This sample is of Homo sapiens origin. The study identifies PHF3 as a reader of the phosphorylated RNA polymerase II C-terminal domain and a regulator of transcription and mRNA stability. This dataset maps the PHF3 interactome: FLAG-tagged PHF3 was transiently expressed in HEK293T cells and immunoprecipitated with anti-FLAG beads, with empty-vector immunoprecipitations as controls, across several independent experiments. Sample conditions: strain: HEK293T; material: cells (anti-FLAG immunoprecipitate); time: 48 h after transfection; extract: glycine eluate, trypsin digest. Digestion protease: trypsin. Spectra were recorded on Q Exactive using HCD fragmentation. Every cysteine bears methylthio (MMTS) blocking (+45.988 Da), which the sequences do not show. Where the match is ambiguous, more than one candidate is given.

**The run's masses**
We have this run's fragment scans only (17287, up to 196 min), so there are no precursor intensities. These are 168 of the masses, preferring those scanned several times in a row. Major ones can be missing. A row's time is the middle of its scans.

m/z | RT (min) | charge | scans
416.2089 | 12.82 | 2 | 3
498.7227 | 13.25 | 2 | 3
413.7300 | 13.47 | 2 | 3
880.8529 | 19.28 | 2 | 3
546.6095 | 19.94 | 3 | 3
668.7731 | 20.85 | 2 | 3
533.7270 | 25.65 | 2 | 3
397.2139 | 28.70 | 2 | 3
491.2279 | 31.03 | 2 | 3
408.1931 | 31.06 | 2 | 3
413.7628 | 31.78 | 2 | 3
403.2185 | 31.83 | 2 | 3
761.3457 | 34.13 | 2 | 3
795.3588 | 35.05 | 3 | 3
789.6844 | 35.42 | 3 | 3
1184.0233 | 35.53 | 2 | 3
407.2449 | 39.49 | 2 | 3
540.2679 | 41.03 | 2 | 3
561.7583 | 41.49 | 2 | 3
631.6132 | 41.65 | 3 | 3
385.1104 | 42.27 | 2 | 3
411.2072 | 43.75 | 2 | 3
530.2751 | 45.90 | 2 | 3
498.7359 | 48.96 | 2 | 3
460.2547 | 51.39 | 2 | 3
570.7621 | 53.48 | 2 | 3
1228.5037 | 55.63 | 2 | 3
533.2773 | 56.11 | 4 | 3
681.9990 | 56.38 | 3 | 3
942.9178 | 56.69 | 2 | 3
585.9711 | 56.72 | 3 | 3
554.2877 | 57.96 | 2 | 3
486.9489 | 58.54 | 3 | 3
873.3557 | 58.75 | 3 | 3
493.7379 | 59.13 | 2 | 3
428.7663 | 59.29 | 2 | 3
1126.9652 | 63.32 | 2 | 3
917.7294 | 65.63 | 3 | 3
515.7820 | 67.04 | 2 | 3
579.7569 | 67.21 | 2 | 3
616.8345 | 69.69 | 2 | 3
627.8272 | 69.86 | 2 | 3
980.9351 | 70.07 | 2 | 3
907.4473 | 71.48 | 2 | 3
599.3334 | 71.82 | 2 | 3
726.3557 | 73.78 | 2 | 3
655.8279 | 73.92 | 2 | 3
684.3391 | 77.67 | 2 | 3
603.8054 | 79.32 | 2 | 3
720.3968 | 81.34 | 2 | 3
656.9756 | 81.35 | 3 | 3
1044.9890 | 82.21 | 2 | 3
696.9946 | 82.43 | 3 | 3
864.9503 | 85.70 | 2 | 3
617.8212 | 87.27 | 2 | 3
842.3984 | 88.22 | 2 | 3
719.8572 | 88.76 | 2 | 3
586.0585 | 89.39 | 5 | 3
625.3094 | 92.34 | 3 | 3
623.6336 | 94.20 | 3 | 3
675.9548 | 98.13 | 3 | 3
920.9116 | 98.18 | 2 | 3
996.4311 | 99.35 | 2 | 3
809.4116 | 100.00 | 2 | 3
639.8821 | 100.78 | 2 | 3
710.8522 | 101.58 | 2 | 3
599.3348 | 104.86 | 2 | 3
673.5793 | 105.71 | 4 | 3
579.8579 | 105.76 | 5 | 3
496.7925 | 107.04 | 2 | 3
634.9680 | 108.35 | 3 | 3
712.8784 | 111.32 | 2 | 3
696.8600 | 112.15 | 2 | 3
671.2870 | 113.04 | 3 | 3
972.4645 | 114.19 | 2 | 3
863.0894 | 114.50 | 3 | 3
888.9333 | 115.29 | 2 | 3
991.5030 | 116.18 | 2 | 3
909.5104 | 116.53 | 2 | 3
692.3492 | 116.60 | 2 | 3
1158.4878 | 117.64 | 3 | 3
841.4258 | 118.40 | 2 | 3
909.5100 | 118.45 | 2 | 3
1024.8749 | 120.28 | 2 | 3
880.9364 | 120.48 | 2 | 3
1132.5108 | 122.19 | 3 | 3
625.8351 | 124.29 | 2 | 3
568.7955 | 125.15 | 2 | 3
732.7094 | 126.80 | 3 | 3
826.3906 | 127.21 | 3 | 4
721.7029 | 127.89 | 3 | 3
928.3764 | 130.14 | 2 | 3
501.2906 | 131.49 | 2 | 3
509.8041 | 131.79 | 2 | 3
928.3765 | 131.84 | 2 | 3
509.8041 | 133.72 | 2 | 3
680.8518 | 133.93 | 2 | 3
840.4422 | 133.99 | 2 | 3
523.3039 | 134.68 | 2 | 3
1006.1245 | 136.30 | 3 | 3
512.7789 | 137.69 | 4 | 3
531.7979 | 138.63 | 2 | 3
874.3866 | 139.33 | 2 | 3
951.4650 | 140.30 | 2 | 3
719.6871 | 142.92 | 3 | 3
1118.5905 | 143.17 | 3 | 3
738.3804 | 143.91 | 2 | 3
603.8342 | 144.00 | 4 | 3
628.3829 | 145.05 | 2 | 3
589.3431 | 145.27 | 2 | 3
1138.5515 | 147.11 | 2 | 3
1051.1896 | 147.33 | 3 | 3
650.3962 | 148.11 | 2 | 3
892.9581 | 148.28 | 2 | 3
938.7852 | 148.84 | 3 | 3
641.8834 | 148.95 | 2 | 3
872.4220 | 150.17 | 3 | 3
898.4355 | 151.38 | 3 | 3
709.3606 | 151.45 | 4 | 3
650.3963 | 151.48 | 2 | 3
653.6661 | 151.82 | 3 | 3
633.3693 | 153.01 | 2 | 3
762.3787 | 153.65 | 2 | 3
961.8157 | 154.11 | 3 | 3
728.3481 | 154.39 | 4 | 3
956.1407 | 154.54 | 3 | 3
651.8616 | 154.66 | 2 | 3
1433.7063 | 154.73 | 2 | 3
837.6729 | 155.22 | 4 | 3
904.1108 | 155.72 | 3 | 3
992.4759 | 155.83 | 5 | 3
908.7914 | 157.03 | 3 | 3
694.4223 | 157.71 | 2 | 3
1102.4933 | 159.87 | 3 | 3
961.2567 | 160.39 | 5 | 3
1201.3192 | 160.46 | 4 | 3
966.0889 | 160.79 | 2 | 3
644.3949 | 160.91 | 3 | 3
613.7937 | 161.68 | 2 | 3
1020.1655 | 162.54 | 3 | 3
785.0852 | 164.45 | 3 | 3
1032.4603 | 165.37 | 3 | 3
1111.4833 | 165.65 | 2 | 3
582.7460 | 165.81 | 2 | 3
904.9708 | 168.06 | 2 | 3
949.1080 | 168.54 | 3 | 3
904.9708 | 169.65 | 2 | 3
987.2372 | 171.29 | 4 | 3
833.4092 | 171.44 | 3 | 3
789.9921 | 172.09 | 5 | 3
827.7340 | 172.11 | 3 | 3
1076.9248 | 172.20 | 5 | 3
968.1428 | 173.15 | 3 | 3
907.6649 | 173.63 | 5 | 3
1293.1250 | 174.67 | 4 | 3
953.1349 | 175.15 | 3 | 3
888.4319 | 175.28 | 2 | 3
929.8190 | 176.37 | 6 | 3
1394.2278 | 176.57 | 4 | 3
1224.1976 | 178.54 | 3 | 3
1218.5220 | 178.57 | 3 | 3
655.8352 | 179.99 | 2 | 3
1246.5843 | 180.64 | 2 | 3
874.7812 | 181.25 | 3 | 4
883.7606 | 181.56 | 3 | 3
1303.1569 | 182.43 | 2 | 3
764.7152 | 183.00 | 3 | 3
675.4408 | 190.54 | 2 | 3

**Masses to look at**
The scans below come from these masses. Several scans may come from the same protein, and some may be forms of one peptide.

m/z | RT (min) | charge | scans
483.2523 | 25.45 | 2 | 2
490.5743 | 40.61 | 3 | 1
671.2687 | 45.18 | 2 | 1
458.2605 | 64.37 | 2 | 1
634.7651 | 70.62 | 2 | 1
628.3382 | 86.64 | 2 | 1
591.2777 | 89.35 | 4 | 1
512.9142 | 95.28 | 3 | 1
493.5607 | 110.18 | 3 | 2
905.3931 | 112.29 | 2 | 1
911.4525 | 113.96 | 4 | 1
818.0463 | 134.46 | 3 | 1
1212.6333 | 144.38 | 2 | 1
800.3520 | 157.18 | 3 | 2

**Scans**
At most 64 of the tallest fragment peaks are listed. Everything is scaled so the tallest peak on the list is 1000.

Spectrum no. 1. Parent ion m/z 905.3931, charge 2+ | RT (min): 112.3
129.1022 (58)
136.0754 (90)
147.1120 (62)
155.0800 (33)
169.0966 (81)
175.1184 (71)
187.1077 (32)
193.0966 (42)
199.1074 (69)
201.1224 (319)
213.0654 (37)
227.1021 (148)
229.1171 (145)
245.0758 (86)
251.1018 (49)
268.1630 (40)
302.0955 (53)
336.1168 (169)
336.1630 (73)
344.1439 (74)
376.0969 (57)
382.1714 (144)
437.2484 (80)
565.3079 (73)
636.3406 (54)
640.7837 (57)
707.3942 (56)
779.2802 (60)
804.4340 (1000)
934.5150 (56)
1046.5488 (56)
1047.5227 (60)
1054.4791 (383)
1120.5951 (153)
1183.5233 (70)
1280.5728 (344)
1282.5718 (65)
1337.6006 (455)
Peptide: DLDEGPECTPAAQYVR [0.99]
What each peak is:
129.1022 (58) (n/a)
136.0754 (90) (imm. Y)
147.1120 (62) (n/a)
155.0800 (33) (int GP)
169.0966 (81) (int PA)
175.1184 (71) (y1)
187.1077 (32) (n/a)
193.0966 (42) (n/a)
199.1074 (69) (int TP)
201.1224 (319) (a2)
213.0654 (37) (n/a)
227.1021 (148) (int PE)
229.1171 (145) (b2)
245.0758 (86) (int DE)
251.1018 (49) (n/a)
268.1630 (40) (n/a)
302.0955 (53) (int DEG)
336.1168 (169) (n/a)
336.1630 (73) (n/a)
344.1439 (74) (b3)
376.0969 (57) (int PEC)
382.1714 (144) (n/a)
437.2484 (80) (y3)
565.3079 (73) (y4)
636.3406 (54) (y5)
640.7837 (57) (y11²⁺)
707.3942 (56) (n/a)
779.2802 (60) (n/a)
804.4340 (1000) (y7)
934.5150 (56) (n/a)
1046.5488 (56) (n/a)
1047.5227 (60) (n/a)
1054.4791 (383) (y9)
1120.5951 (153) (n/a)
1183.5233 (70) (y10)
1280.5728 (344) (y11)
1282.5718 (65) (n/a)
1337.6006 (455) (y12)

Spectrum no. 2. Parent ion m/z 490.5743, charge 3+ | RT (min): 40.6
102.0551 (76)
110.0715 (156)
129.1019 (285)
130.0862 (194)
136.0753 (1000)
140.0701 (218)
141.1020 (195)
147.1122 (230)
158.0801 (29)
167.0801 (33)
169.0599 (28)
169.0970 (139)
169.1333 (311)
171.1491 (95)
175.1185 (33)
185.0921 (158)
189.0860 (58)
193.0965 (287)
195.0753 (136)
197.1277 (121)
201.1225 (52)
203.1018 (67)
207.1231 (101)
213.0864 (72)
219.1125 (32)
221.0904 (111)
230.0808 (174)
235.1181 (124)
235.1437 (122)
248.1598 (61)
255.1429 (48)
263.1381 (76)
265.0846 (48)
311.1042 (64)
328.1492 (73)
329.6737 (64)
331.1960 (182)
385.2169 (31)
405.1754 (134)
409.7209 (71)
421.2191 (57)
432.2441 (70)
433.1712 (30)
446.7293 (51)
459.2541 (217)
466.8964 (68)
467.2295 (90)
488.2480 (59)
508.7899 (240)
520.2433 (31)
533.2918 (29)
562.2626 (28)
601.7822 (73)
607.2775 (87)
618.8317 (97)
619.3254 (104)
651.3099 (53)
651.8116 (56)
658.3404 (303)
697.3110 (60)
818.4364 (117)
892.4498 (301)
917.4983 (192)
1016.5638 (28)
Peptide: APVYM[+15.9949]PHPETPSK [0.99]
What each peak is:
102.0551 (76) (imm. E)
110.0715 (156) (imm. H)
129.1019 (285) (y1-H2O)
130.0862 (194) (y1-NH3)
136.0753 (1000) (imm. Y)
140.0701 (218) (n/a)
141.1020 (195) (a2)
147.1122 (230) (y1)
158.0801 (29) (n/a)
167.0801 (33) (n/a)
169.0599 (28) (n/a)
169.0970 (139) (b2)
169.1333 (311) (n/a)
171.1491 (95) (n/a)
175.1185 (33) (n/a)
185.0921 (158) (n/a)
189.0860 (58) (n/a)
193.0965 (287) (n/a)
195.0753 (136) (n/a)
197.1277 (121) (n/a)
201.1225 (52) (n/a)
203.1018 (67) (n/a)
207.1231 (101) (n/a)
213.0864 (72) (n/a)
219.1125 (32) (n/a)
221.0904 (111) (n/a)
230.0808 (174) (n/a)
235.1181 (124) (n/a)
235.1437 (122) (n/a)
248.1598 (61) (n/a)
255.1429 (48) (n/a)
263.1381 (76) (n/a)
265.0846 (48) (n/a)
311.1042 (64) (n/a)
328.1492 (73) (int PET)
329.6737 (64) (y6²⁺)
331.1960 (182) (y3)
385.2169 (31) (n/a)
405.1754 (134) (n/a)
409.7209 (71) (n/a)
421.2191 (57) (n/a)
432.2441 (70) (y4)
433.1712 (30) (n/a)
446.7293 (51) (y8²⁺)
459.2541 (217) (n/a)
466.8964 (68) (y12³⁺)
467.2295 (90) (y12³⁺ 13C)
488.2480 (59) (y9-CH4SO²⁺)
508.7899 (240) (n/a)
520.2433 (31) (y9²⁺)
533.2918 (29) (n/a)
562.2626 (28) (int PHPET)
601.7822 (73) (y10²⁺)
607.2775 (87) (n/a)
618.8317 (97) (n/a)
619.3254 (104) (n/a)
651.3099 (53) (y11²⁺)
651.8116 (56) (y11²⁺ 13C)
658.3404 (303) (y6)
697.3110 (60) (n/a)
818.4364 (117) (n/a)
892.4498 (301) (y8)
917.4983 (192) (n/a)
1016.5638 (28) (n/a)

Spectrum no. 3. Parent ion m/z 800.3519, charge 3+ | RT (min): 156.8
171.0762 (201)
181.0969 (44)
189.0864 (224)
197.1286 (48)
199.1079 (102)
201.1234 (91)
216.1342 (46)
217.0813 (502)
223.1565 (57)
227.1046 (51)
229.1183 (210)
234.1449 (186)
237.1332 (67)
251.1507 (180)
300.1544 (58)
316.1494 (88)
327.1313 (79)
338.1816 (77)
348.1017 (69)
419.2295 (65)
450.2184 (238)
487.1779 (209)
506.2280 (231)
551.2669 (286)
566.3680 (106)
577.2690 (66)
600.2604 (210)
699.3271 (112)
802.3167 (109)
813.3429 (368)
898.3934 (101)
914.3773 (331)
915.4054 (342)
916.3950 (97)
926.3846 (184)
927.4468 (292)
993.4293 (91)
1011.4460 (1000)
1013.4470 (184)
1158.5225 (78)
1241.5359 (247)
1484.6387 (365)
Peptide: TDVCTVHLPNDFPTCLTSESK [0.99]
What each peak is:
171.0762 (201) (n/a)
181.0969 (44) (int PT-H2O)
189.0864 (224) (a2)
197.1286 (48) (n/a)
199.1079 (102) (int PT)
201.1234 (91) (int TV)
216.1342 (46) (y2-H2O)
217.0813 (502) (b2)
223.1565 (57) (int HL-CO)
227.1046 (51) (n/a)
229.1183 (210) (n/a)
234.1449 (186) (y2)
237.1332 (67) (int VH)
251.1507 (180) (int HL)
300.1544 (58) (n/a)
316.1494 (88) (b3)
327.1313 (79) (int PND)
338.1816 (77) (int TVH)
348.1017 (69) (int PTC)
419.2295 (65) (n/a)
450.2184 (238) (y4)
487.1779 (209) (int CTVH)
506.2280 (231) (y9²⁺)
551.2669 (286) (y5)
566.3680 (106) (n/a)
577.2690 (66) (n/a)
600.2604 (210) (n/a)
699.3271 (112) (n/a)
802.3167 (109) (b7)
813.3429 (368) (y7)
898.3934 (101) (n/a)
914.3773 (331) (n/a)
915.4054 (342) (b8)
916.3950 (97) (n/a)
926.3846 (184) (n/a)
927.4468 (292) (n/a)
993.4293 (91) (y9-H2O)
1011.4460 (1000) (y9)
1013.4470 (184) (n/a)
1158.5225 (78) (y10)
1241.5359 (247) (b11)
1484.6387 (365) (y13)

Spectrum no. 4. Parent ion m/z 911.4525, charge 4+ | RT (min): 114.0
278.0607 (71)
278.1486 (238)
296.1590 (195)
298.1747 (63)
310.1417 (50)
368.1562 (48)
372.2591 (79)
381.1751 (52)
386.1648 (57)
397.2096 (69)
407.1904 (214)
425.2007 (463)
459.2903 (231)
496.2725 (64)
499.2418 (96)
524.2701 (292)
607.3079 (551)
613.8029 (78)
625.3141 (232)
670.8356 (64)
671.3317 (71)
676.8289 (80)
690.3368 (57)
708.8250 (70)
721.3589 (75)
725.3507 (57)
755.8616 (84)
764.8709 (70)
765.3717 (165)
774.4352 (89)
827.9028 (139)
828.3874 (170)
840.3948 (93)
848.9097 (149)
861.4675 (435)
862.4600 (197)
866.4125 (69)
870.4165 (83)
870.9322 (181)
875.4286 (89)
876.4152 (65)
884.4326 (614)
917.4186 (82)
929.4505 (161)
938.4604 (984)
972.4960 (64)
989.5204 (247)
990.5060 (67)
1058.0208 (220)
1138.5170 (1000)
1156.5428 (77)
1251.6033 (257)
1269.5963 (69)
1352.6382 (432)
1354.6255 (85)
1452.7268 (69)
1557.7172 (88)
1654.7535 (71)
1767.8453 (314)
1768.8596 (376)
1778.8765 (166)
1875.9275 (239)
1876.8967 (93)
Peptide: LPSNSLGFTATHNTSPAAPPTEVTICQSSEVSKPK [0.99]
What each peak is:
278.0607 (71) (int CQ)
278.1486 (238) (int PPT-H2O)
296.1590 (195) (int PPT)
298.1747 (63) (b3)
310.1417 (50) (n/a)
368.1562 (48) (n/a)
372.2591 (79) (y3)
381.1751 (52) (n/a)
386.1648 (57) (int PSNS)
397.2096 (69) (n/a)
407.1904 (214) (n/a)
425.2007 (463) (int PPTE)
459.2903 (231) (y4)
496.2725 (64) (n/a)
499.2418 (96) (b5)
524.2701 (292) (int PPTEV)
607.3079 (551) (n/a)
613.8029 (78) (b12²⁺)
625.3141 (232) (int PPTEVT)
670.8356 (64) (b13²⁺)
671.3317 (71) (b13²⁺ 13C)
676.8289 (80) (y12²⁺)
690.3368 (57) (n/a)
708.8250 (70) (n/a)
721.3589 (75) (b14²⁺)
725.3507 (57) (n/a)
755.8616 (84) (b15-H2O²⁺)
764.8709 (70) (b15²⁺)
765.3717 (165) (n/a)
774.4352 (89) (y7)
827.9028 (139) (n/a)
828.3874 (170) (n/a)
840.3948 (93) (b17-NH3²⁺)
848.9097 (149) (b17²⁺)
861.4675 (435) (y8)
862.4600 (197) (n/a)
866.4125 (69) (n/a)
870.4165 (83) (n/a)
870.9322 (181) (n/a)
875.4286 (89) (b18-H2O²⁺)
876.4152 (65) (n/a)
884.4326 (614) (b18²⁺)
917.4186 (82) (n/a)
929.4505 (161) (y17-H2O²⁺)
938.4604 (984) (y17²⁺)
972.4960 (64) (y9-NH3)
989.5204 (247) (y9)
990.5060 (67) (n/a)
1058.0208 (220) (y20²⁺)
1138.5170 (1000) (y10)
1156.5428 (77) (n/a)
1251.6033 (257) (y11)
1269.5963 (69) (n/a)
1352.6382 (432) (y12)
1354.6255 (85) (n/a)
1452.7268 (69) (n/a)
1557.7172 (88) (n/a)
1654.7535 (71) (n/a)
1767.8453 (314) (b18)
1768.8596 (376) (b18 13C)
1778.8765 (166) (y16)
1875.9275 (239) (y17)
1876.8967 (93) (n/a)

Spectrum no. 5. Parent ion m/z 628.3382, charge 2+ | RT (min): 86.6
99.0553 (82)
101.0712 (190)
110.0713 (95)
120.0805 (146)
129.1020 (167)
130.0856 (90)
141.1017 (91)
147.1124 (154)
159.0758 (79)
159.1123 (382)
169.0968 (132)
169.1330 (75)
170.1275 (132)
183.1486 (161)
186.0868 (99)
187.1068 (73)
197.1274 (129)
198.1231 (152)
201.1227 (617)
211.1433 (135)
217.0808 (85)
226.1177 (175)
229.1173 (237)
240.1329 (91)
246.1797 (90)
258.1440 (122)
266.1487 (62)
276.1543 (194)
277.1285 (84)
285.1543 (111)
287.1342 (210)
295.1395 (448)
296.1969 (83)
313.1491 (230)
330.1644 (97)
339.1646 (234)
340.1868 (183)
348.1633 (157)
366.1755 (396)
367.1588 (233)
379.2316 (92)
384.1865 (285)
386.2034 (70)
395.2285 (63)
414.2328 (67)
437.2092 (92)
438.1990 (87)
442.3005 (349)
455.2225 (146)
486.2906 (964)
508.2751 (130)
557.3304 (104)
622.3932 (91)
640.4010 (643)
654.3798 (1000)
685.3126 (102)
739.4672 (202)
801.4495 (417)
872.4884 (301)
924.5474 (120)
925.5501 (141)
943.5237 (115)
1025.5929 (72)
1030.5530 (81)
Peptide: [+42.0106]-GVNAVHWFRK [0.90]
What each peak is:
99.0553 (82) (n/a)
101.0712 (190) (n/a)
110.0713 (95) (imm. H)
120.0805 (146) (imm. F)
129.1020 (167) (y1-H2O)
130.0856 (90) (y1-NH3)
141.1017 (91) (n/a)
147.1124 (154) (y1)
159.0758 (79) (n/a)
159.1123 (382) (n/a)
169.0968 (132) (n/a)
169.1330 (75) (n/a)
170.1275 (132) (n/a)
183.1486 (161) (n/a)
186.0868 (99) (n/a)
187.1068 (73) (n/a)
197.1274 (129) (n/a)
198.1231 (152) (n/a)
201.1227 (617) (n/a)
211.1433 (135) (n/a)
217.0808 (85) (n/a)
226.1177 (175) (n/a)
229.1173 (237) (n/a)
240.1329 (91) (n/a)
246.1797 (90) (n/a)
258.1440 (122) (n/a)
266.1487 (62) (n/a)
276.1543 (194) (n/a)
277.1285 (84) (n/a)
285.1543 (111) (a3)
287.1342 (210) (n/a)
295.1395 (448) (b3-H2O)
296.1969 (83) (n/a)
313.1491 (230) (b3)
330.1644 (97) (n/a)
339.1646 (234) (n/a)
340.1868 (183) (n/a)
348.1633 (157) (n/a)
366.1755 (396) (b4-H2O)
367.1588 (233) (b4-NH3)
379.2316 (92) (n/a)
384.1865 (285) (b4)
386.2034 (70) (n/a)
395.2285 (63) (n/a)
414.2328 (67) (n/a)
437.2092 (92) (n/a)
438.1990 (87) (n/a)
442.3005 (349) (n/a)
455.2225 (146) (n/a)
486.2906 (964) (n/a)
508.2751 (130) (n/a)
557.3304 (104) (n/a)
622.3932 (91) (n/a)
640.4010 (643) (n/a)
654.3798 (1000) (n/a)
685.3126 (102) (n/a)
739.4672 (202) (n/a)
801.4495 (417) (n/a)
872.4884 (301) (y6)
924.5474 (120) (n/a)
925.5501 (141) (n/a)
943.5237 (115) (y7)
1025.5929 (72) (n/a)
1030.5530 (81) (n/a)

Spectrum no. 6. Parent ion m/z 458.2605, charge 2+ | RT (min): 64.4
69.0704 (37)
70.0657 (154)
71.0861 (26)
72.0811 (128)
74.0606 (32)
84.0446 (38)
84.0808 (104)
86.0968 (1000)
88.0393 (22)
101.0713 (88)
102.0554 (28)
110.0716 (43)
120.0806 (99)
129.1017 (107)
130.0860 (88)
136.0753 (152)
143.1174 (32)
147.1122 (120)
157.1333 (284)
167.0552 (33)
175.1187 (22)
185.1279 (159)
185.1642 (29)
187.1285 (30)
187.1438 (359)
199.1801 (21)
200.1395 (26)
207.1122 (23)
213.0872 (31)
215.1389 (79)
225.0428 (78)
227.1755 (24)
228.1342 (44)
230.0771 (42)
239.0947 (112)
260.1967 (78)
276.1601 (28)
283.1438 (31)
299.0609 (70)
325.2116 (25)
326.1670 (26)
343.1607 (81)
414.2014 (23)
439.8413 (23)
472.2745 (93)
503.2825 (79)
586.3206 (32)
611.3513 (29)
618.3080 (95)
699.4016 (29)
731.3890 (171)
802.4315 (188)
Peptide: IAIDNLEK [0.98]
What each peak is:
69.0704 (37) (n/a)
70.0657 (154) (n/a)
71.0861 (26) (n/a)
72.0811 (128) (n/a)
74.0606 (32) (n/a)
84.0446 (38) (imm. E-H2O)
84.0808 (104) (imm. K-NH3)
86.0968 (1000) (imm. L/I)
88.0393 (22) (imm. D)
101.0713 (88) (n/a)
102.0554 (28) (imm. E)
110.0716 (43) (n/a)
120.0806 (99) (n/a)
129.1017 (107) (y1-H2O)
130.0860 (88) (y1-NH3)
136.0753 (152) (n/a)
143.1174 (32) (n/a)
147.1122 (120) (y1)
157.1333 (284) (a2)
167.0552 (33) (n/a)
175.1187 (22) (n/a)
185.1279 (159) (b2)
185.1642 (29) (n/a)
187.1285 (30) (n/a)
187.1438 (359) (n/a)
199.1801 (21) (n/a)
200.1395 (26) (int NL-CO)
207.1122 (23) (n/a)
213.0872 (31) (n/a)
215.1389 (79) (n/a)
225.0428 (78) (n/a)
227.1755 (24) (n/a)
228.1342 (44) (int NL)
230.0771 (42) (int DN)
239.0947 (112) (n/a)
260.1967 (78) (n/a)
276.1601 (28) (n/a)
283.1438 (31) (n/a)
299.0609 (70) (n/a)
325.2116 (25) (n/a)
326.1670 (26) (n/a)
343.1607 (81) (int IDN)
414.2014 (23) (n/a)
439.8413 (23) (n/a)
472.2745 (93) (n/a)
503.2825 (79) (y4)
586.3206 (32) (n/a)
611.3513 (29) (n/a)
618.3080 (95) (y5)
699.4016 (29) (n/a)
731.3890 (171) (y6)
802.4315 (188) (y7)

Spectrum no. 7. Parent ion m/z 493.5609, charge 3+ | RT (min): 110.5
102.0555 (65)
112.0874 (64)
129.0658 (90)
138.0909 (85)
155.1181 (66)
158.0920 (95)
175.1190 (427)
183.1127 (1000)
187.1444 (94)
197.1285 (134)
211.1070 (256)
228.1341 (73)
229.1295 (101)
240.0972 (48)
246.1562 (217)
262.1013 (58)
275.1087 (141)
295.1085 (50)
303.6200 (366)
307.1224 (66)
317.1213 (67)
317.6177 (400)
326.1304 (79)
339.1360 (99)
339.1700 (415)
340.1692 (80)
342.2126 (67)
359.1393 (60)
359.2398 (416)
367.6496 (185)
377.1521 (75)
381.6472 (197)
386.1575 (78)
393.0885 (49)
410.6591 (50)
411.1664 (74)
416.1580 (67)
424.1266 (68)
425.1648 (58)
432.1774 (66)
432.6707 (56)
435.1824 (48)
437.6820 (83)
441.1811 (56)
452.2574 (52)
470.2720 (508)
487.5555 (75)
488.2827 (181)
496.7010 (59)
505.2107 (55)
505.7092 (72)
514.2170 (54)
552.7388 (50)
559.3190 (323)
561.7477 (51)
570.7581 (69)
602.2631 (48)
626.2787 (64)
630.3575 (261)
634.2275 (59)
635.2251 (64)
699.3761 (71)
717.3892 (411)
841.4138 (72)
Peptide: unidentified

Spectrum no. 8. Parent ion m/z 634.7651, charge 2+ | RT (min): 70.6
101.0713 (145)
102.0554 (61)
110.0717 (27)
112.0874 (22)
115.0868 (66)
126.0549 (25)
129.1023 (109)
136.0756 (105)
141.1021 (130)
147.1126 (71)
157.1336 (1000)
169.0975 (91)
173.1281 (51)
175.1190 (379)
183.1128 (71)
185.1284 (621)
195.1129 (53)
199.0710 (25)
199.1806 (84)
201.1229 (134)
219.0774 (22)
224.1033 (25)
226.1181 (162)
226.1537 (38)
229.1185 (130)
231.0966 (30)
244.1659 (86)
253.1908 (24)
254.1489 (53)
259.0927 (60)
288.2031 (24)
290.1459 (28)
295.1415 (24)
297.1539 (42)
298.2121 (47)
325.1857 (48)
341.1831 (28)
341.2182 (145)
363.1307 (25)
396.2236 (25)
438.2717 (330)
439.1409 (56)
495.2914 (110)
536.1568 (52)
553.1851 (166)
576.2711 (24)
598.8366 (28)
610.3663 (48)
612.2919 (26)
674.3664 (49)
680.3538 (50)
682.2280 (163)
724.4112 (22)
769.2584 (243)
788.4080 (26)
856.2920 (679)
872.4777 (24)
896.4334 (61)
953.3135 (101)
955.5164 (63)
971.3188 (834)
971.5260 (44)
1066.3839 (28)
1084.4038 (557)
Peptide: ALLDSSENCDR [0.99]
What each peak is:
101.0713 (145) (n/a)
102.0554 (61) (imm. E)
110.0717 (27) (n/a)
112.0874 (22) (imm. R-NH3)
115.0868 (66) (n/a)
126.0549 (25) (n/a)
129.1023 (109) (n/a)
136.0756 (105) (n/a)
141.1021 (130) (n/a)
147.1126 (71) (n/a)
157.1336 (1000) (a2)
169.0975 (91) (n/a)
173.1281 (51) (n/a)
175.1190 (379) (y1)
183.1128 (71) (n/a)
185.1284 (621) (b2)
195.1129 (53) (n/a)
199.0710 (25) (n/a)
199.1806 (84) (n/a)
201.1229 (134) (int LD-CO)
219.0774 (22) (n/a)
224.1033 (25) (n/a)
226.1181 (162) (n/a)
226.1537 (38) (n/a)
229.1185 (130) (int LD)
231.0966 (30) (n/a)
244.1659 (86) (n/a)
253.1908 (24) (n/a)
254.1489 (53) (n/a)
259.0927 (60) (n/a)
288.2031 (24) (n/a)
290.1459 (28) (y2)
295.1415 (24) (n/a)
297.1539 (42) (n/a)
298.2121 (47) (b3)
325.1857 (48) (n/a)
341.1831 (28) (n/a)
341.2182 (145) (n/a)
363.1307 (25) (n/a)
396.2236 (25) (n/a)
438.2717 (330) (n/a)
439.1409 (56) (y3)
495.2914 (110) (n/a)
536.1568 (52) (y4-NH3)
553.1851 (166) (y4)
576.2711 (24) (n/a)
598.8366 (28) (n/a)
610.3663 (48) (n/a)
612.2919 (26) (n/a)
674.3664 (49) (n/a)
680.3538 (50) (n/a)
682.2280 (163) (y5)
724.4112 (22) (n/a)
769.2584 (243) (y6)
788.4080 (26) (n/a)
856.2920 (679) (y7)
872.4777 (24) (n/a)
896.4334 (61) (n/a)
953.3135 (101) (y8-H2O)
955.5164 (63) (n/a)
971.3188 (834) (y8)
971.5260 (44) (n/a)
1066.3839 (28) (y9-H2O)
1084.4038 (557) (y9)

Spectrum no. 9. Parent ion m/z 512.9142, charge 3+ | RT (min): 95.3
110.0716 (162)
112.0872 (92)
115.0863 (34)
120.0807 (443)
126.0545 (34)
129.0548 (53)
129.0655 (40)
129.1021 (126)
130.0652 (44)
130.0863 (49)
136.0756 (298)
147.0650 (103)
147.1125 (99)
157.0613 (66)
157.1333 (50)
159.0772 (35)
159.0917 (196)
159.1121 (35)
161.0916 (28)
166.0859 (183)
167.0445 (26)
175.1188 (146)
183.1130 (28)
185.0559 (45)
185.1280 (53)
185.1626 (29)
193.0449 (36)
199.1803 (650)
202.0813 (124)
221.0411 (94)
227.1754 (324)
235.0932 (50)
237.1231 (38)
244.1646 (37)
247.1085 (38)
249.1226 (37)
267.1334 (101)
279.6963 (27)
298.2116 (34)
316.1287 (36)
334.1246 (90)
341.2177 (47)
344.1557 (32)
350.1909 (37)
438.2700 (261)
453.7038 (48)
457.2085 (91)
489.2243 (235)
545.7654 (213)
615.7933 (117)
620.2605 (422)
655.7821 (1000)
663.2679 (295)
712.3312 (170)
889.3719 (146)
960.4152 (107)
Peptide: LLACIASRPGQCGR [0.99]
What each peak is:
110.0716 (162) (n/a)
112.0872 (92) (imm. R-NH3)
115.0863 (34) (n/a)
120.0807 (443) (n/a)
126.0545 (34) (n/a)
129.0548 (53) (n/a)
129.0655 (40) (n/a)
129.1021 (126) (n/a)
130.0652 (44) (n/a)
130.0863 (49) (n/a)
136.0756 (298) (n/a)
147.0650 (103) (n/a)
147.1125 (99) (n/a)
157.0613 (66) (n/a)
157.1333 (50) (int LA-CO)
159.0772 (35) (int AS)
159.0917 (196) (n/a)
159.1121 (35) (n/a)
161.0916 (28) (n/a)
166.0859 (183) (n/a)
167.0445 (26) (n/a)
175.1188 (146) (y1)
183.1130 (28) (n/a)
185.0559 (45) (n/a)
185.1280 (53) (int LA)
185.1626 (29) (n/a)
193.0449 (36) (int AC-CO)
199.1803 (650) (a2)
202.0813 (124) (n/a)
221.0411 (94) (int AC)
227.1754 (324) (b2)
235.0932 (50) (n/a)
237.1231 (38) (n/a)
244.1646 (37) (n/a)
247.1085 (38) (n/a)
249.1226 (37) (n/a)
267.1334 (101) (n/a)
279.6963 (27) (n/a)
298.2116 (34) (b3)
316.1287 (36) (n/a)
334.1246 (90) (int LAC)
341.2177 (47) (n/a)
344.1557 (32) (n/a)
350.1909 (37) (n/a)
438.2700 (261) (n/a)
453.7038 (48) (y8²⁺)
457.2085 (91) (n/a)
489.2243 (235) (y9²⁺)
545.7654 (213) (y10²⁺)
615.7933 (117) (n/a)
620.2605 (422) (y11²⁺)
655.7821 (1000) (y12²⁺)
663.2679 (295) (y6)
712.3312 (170) (y13²⁺)
889.3719 (146) (y8-NH3)
960.4152 (107) (y9-NH3)

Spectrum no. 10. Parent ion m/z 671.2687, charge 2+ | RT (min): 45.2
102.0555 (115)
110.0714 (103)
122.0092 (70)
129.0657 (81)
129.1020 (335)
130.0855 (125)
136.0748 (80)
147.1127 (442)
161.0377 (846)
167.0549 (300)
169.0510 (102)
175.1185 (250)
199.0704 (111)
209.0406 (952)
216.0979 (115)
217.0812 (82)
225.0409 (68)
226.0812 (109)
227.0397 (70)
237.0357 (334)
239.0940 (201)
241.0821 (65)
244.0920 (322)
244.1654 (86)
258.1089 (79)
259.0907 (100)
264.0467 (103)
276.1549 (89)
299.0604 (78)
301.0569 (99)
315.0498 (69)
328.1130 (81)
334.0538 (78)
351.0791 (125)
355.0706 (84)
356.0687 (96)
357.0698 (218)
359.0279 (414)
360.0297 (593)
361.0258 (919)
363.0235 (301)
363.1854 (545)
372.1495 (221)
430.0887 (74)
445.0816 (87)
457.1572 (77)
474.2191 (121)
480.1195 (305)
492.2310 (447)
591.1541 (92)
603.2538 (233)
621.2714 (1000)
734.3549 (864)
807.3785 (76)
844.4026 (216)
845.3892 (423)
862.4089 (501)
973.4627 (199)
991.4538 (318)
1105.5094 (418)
Peptide: SCNEQIEESEK [0.99]
What each peak is:
102.0555 (115) (imm. E)
110.0714 (103) (n/a)
122.0092 (70) (n/a)
129.0657 (81) (n/a)
129.1020 (335) (y1-H2O)
130.0855 (125) (y1-NH3)
136.0748 (80) (n/a)
147.1127 (442) (y1)
161.0377 (846) (n/a)
167.0549 (300) (n/a)
169.0510 (102) (n/a)
175.1185 (250) (n/a)
199.0704 (111) (int ES-H2O)
209.0406 (952) (a2)
216.0979 (115) (int NE-CO)
217.0812 (82) (int ES)
225.0409 (68) (n/a)
226.0812 (109) (int NE-H2O)
227.0397 (70) (n/a)
237.0357 (334) (b2)
239.0940 (201) (n/a)
241.0821 (65) (int EE-H2O)
244.0920 (322) (int NE)
244.1654 (86) (n/a)
258.1089 (79) (int EQ)
259.0907 (100) (int EE)
264.0467 (103) (int CN)
276.1549 (89) (y2)
299.0604 (78) (n/a)
301.0569 (99) (n/a)
315.0498 (69) (n/a)
328.1130 (81) (n/a)
334.0538 (78) (b3-NH3)
351.0791 (125) (b3)
355.0706 (84) (n/a)
356.0687 (96) (n/a)
357.0698 (218) (n/a)
359.0279 (414) (n/a)
360.0297 (593) (n/a)
361.0258 (919) (n/a)
363.0235 (301) (n/a)
363.1854 (545) (y3)
372.1495 (221) (int NEQ)
430.0887 (74) (n/a)
445.0816 (87) (n/a)
457.1572 (77) (n/a)
474.2191 (121) (y4-H2O)
480.1195 (305) (b4)
492.2310 (447) (y4)
591.1541 (92) (b5-NH3)
603.2538 (233) (y5-H2O)
621.2714 (1000) (y5)
734.3549 (864) (y6)
807.3785 (76) (n/a)
844.4026 (216) (y7-H2O)
845.3892 (423) (y7-NH3)
862.4089 (501) (y7)
973.4627 (199) (n/a)
991.4538 (318) (y8)
1105.5094 (418) (y9)

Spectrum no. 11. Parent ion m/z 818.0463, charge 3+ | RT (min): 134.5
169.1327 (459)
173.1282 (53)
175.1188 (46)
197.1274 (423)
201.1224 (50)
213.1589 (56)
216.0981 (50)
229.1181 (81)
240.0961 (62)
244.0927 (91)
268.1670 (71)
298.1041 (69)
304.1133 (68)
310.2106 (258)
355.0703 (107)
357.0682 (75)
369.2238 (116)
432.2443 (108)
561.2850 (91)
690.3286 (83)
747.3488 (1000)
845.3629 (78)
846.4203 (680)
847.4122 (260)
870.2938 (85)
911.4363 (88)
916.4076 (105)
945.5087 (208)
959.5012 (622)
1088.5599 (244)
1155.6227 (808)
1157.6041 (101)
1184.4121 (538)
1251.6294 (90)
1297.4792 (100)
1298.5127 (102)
Peptide: VGSSSSESCAQDLPVLVGEEGEVK [0.90]
What each peak is:
169.1327 (459) (int PV-CO)
173.1282 (53) (n/a)
175.1188 (46) (n/a)
197.1274 (423) (int PV)
201.1224 (50) (int DL-CO)
213.1589 (56) (int VL)
216.0981 (50) (int QD-CO)
229.1181 (81) (int DL)
240.0961 (62) (n/a)
244.0927 (91) (int QD)
268.1670 (71) (n/a)
298.1041 (69) (n/a)
304.1133 (68) (int SSE)
310.2106 (258) (int LPV)
355.0703 (107) (n/a)
357.0682 (75) (n/a)
369.2238 (116) (n/a)
432.2443 (108) (y4)
561.2850 (91) (y5)
690.3286 (83) (y6)
747.3488 (1000) (y7)
845.3629 (78) (n/a)
846.4203 (680) (y8)
847.4122 (260) (n/a)
870.2938 (85) (b9)
911.4363 (88) (n/a)
916.4076 (105) (n/a)
945.5087 (208) (n/a)
959.5012 (622) (y9)
1088.5599 (244) (n/a)
1155.6227 (808) (y11)
1157.6041 (101) (n/a)
1184.4121 (538) (b12)
1251.6294 (90) (n/a)
1297.4792 (100) (n/a)
1298.5127 (102) (n/a)

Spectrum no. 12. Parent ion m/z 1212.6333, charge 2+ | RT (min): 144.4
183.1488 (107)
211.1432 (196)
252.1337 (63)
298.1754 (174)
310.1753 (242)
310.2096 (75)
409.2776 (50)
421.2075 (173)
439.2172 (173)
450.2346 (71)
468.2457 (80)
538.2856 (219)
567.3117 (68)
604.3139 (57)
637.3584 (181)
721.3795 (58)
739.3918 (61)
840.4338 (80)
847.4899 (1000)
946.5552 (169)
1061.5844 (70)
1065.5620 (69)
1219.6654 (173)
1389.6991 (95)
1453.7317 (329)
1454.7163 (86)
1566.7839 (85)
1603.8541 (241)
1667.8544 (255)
Peptide: ATPLSSTVTLSM[+15.9949]SADVPLVVEYK [0.99]
What each peak is:
183.1488 (107) (int PL-CO)
211.1432 (196) (int PL)
252.1337 (63) (b3-H2O)
298.1754 (174) (int PLS)
310.1753 (242) (y2)
310.2096 (75) (int VPL)
409.2776 (50) (int VPLV)
421.2075 (173) (y3-H2O)
439.2172 (173) (y3)
450.2346 (71) (n/a)
468.2457 (80) (n/a)
538.2856 (219) (y4)
567.3117 (68) (n/a)
604.3139 (57) (n/a)
637.3584 (181) (y5)
721.3795 (58) (n/a)
739.3918 (61) (b8-H2O)
840.4338 (80) (b9-H2O)
847.4899 (1000) (y7)
946.5552 (169) (y8)
1061.5844 (70) (y9)
1065.5620 (69) (n/a)
1219.6654 (173) (y11)
1389.6991 (95) (n/a)
1453.7317 (329) (y13)
1454.7163 (86) (n/a)
1566.7839 (85) (n/a)
1603.8541 (241) (y15-CH4SO)
1667.8544 (255) (y15)

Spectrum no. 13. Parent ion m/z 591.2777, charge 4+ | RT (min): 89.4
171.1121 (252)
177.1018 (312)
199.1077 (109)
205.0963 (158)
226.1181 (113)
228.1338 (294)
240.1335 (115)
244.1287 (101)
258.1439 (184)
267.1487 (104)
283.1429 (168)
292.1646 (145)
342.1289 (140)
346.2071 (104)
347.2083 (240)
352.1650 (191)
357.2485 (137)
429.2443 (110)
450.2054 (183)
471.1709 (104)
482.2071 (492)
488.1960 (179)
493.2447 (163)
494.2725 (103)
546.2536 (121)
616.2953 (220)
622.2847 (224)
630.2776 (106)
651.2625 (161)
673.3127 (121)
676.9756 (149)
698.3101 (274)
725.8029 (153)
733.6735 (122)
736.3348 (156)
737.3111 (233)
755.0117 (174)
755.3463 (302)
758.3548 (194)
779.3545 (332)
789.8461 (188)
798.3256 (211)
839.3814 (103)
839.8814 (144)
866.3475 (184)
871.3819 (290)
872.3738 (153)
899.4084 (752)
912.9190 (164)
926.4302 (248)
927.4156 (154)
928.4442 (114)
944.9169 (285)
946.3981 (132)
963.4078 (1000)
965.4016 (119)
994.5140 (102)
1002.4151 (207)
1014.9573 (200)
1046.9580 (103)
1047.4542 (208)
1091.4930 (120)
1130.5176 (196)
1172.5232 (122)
Peptide: VGLGFFYKDEDKPEDEM[+15.9949]AQK [0.99]
What each peak is:
171.1121 (252) (n/a)
177.1018 (312) (n/a)
199.1077 (109) (n/a)
205.0963 (158) (n/a)
226.1181 (113) (n/a)
228.1338 (294) (int GLG)
240.1335 (115) (n/a)
244.1287 (101) (n/a)
258.1439 (184) (y2-NH3)
267.1487 (104) (n/a)
283.1429 (168) (n/a)
292.1646 (145) (n/a)
342.1289 (140) (int PED)
346.2071 (104) (y3)
347.2083 (240) (n/a)
352.1650 (191) (int GFF)
357.2485 (137) (n/a)
429.2443 (110) (y4-CH4SO)
450.2054 (183) (y8-CH4SO²⁺)
471.1709 (104) (int PEDE)
482.2071 (492) (y8²⁺)
488.1960 (179) (int KDED)
493.2447 (163) (y4)
494.2725 (103) (n/a)
546.2536 (121) (y9²⁺)
616.2953 (220) (n/a)
622.2847 (224) (y5)
630.2776 (106) (y15³⁺)
651.2625 (161) (n/a)
673.3127 (121) (y6-CH4SO)
676.9756 (149) (n/a)
698.3101 (274) (y17³⁺)
725.8029 (153) (y12²⁺)
733.6735 (122) (n/a)
736.3348 (156) (n/a)
737.3111 (233) (y6)
755.0117 (174) (y19³⁺)
755.3463 (302) (y19³⁺ 13C)
758.3548 (194) (n/a)
779.3545 (332) (n/a)
789.8461 (188) (y13²⁺)
798.3256 (211) (n/a)
839.3814 (103) (y14-CH4SO²⁺)
839.8814 (144) (y14-CH4SO²⁺ 13C)
866.3475 (184) (y7)
871.3819 (290) (y14²⁺)
872.3738 (153) (n/a)
899.4084 (752) (y8-CH4SO)
912.9190 (164) (y15-CH4SO²⁺)
926.4302 (248) (b16-H2O²⁺)
927.4156 (154) (n/a)
928.4442 (114) (n/a)
944.9169 (285) (y15²⁺)
946.3981 (132) (n/a)
963.4078 (1000) (y8)
965.4016 (119) (n/a)
994.5140 (102) (n/a)
1002.4151 (207) (n/a)
1014.9573 (200) (y17-CH4SO²⁺)
1046.9580 (103) (y17²⁺)
1047.4542 (208) (y17²⁺ 13C)
1091.4930 (120) (y9)
1130.5176 (196) (n/a)
1172.5232 (122) (n/a)

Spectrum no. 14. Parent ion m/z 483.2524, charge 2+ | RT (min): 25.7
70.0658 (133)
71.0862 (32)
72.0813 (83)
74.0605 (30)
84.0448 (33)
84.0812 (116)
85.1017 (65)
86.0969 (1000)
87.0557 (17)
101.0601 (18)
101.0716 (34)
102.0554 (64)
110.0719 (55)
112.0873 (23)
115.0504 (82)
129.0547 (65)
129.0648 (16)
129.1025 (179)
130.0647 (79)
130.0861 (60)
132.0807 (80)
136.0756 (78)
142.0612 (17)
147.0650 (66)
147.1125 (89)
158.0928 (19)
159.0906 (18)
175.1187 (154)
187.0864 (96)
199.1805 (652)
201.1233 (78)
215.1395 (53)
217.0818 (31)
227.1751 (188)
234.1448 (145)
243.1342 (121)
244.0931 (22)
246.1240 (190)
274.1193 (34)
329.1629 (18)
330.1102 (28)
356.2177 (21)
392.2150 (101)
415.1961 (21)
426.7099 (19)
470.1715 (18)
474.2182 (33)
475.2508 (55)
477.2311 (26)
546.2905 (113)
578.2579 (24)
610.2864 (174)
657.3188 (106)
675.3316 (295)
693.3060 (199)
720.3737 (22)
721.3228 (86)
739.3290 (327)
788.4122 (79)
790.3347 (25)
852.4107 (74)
Peptide: LLEAM[+15.9949]GTSK [0.99]
What each peak is:
70.0658 (133) (n/a)
71.0862 (32) (n/a)
72.0813 (83) (n/a)
74.0605 (30) (imm. T)
84.0448 (33) (imm. E-H2O)
84.0812 (116) (imm. K-NH3)
85.1017 (65) (n/a)
86.0969 (1000) (imm. L/I)
87.0557 (17) (n/a)
101.0601 (18) (n/a)
101.0716 (34) (n/a)
102.0554 (64) (imm. E)
110.0719 (55) (n/a)
112.0873 (23) (n/a)
115.0504 (82) (n/a)
129.0547 (65) (n/a)
129.0648 (16) (n/a)
129.1025 (179) (y1-H2O)
130.0647 (79) (n/a)
130.0861 (60) (y1-NH3)
132.0807 (80) (n/a)
136.0756 (78) (n/a)
142.0612 (17) (n/a)
147.0650 (66) (n/a)
147.1125 (89) (y1)
158.0928 (19) (n/a)
159.0906 (18) (n/a)
175.1187 (154) (n/a)
187.0864 (96) (n/a)
199.1805 (652) (a2)
201.1233 (78) (n/a)
215.1395 (53) (int LE-CO)
217.0818 (31) (n/a)
227.1751 (188) (b2)
234.1448 (145) (y2)
243.1342 (121) (int LE)
244.0931 (22) (n/a)
246.1240 (190) (n/a)
274.1193 (34) (n/a)
329.1629 (18) (n/a)
330.1102 (28) (n/a)
356.2177 (21) (b3)
392.2150 (101) (y4)
415.1961 (21) (n/a)
426.7099 (19) (y8²⁺)
470.1715 (18) (n/a)
474.2182 (33) (n/a)
475.2508 (55) (y5-CH4SO)
477.2311 (26) (n/a)
546.2905 (113) (y6-CH4SO)
578.2579 (24) (n/a)
610.2864 (174) (y6)
657.3188 (106) (n/a)
675.3316 (295) (y7-CH4SO)
693.3060 (199) (n/a)
720.3737 (22) (n/a)
721.3228 (86) (y7-H2O)
739.3290 (327) (y7)
788.4122 (79) (y8-CH4SO)
790.3347 (25) (n/a)
852.4107 (74) (y8)

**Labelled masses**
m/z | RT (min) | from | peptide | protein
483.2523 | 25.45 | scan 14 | LLEAM[+15.9949]GTSK | FAM32A
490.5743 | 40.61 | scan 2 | APVYM[+15.9949]PHPETPSK | CAMSAP3
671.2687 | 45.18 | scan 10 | SCNEQIEESEK | SCAF11
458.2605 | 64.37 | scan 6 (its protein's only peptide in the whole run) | IAIDNLEK | BNIP1 (rests on one peptide)
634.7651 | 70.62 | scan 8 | ALLDSSENCDR | RPRD2
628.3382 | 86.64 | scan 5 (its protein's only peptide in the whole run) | [+42.0106]-GVNAVHWFRK | CRY1 (rests on one peptide)
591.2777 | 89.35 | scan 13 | VGLGFFYKDEDKPEDEM[+15.9949]AQK | CAMSAP3
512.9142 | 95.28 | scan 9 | LLACIASRPGQCGR | RPS8
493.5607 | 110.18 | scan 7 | unknown | -
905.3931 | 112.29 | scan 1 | DLDEGPECTPAAQYVR | DSC3, a contaminant
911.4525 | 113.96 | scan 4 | LPSNSLGFTATHNTSPAAPPTEVTICQSSEVSKPK | RPRD2
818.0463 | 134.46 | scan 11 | VGSSSSESCAQDLPVLVGEEGEVK | SCAF11
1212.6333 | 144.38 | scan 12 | ATPLSSTVTLSM[+15.9949]SADVPLVVEYK | PCNA
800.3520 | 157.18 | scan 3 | TDVCTVHLPNDFPTCLTSESK | SCAF11

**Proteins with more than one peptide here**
- Scans 2 and 13: 2 peptides of Calmodulin-regulated spectrin-associated protein 3 (CAMSAP3, Q9P1Y5). These scans cover residues 516-528 and 883-902 of its 1249 residues.
- Scans 3, 10 and 11: 3 peptides of Protein SCAF11 (SCAF11, Q99590). These scans cover residues 449-459, 470-493 and 539-559 of its 1463 residues.
- Scans 4 and 8: 2 peptides of Regulation of nuclear pre-mRNA domain-containing protein 2 (RPRD2, Q5VT52). These scans cover residues 624-658 and 895-905 of its 1461 residues.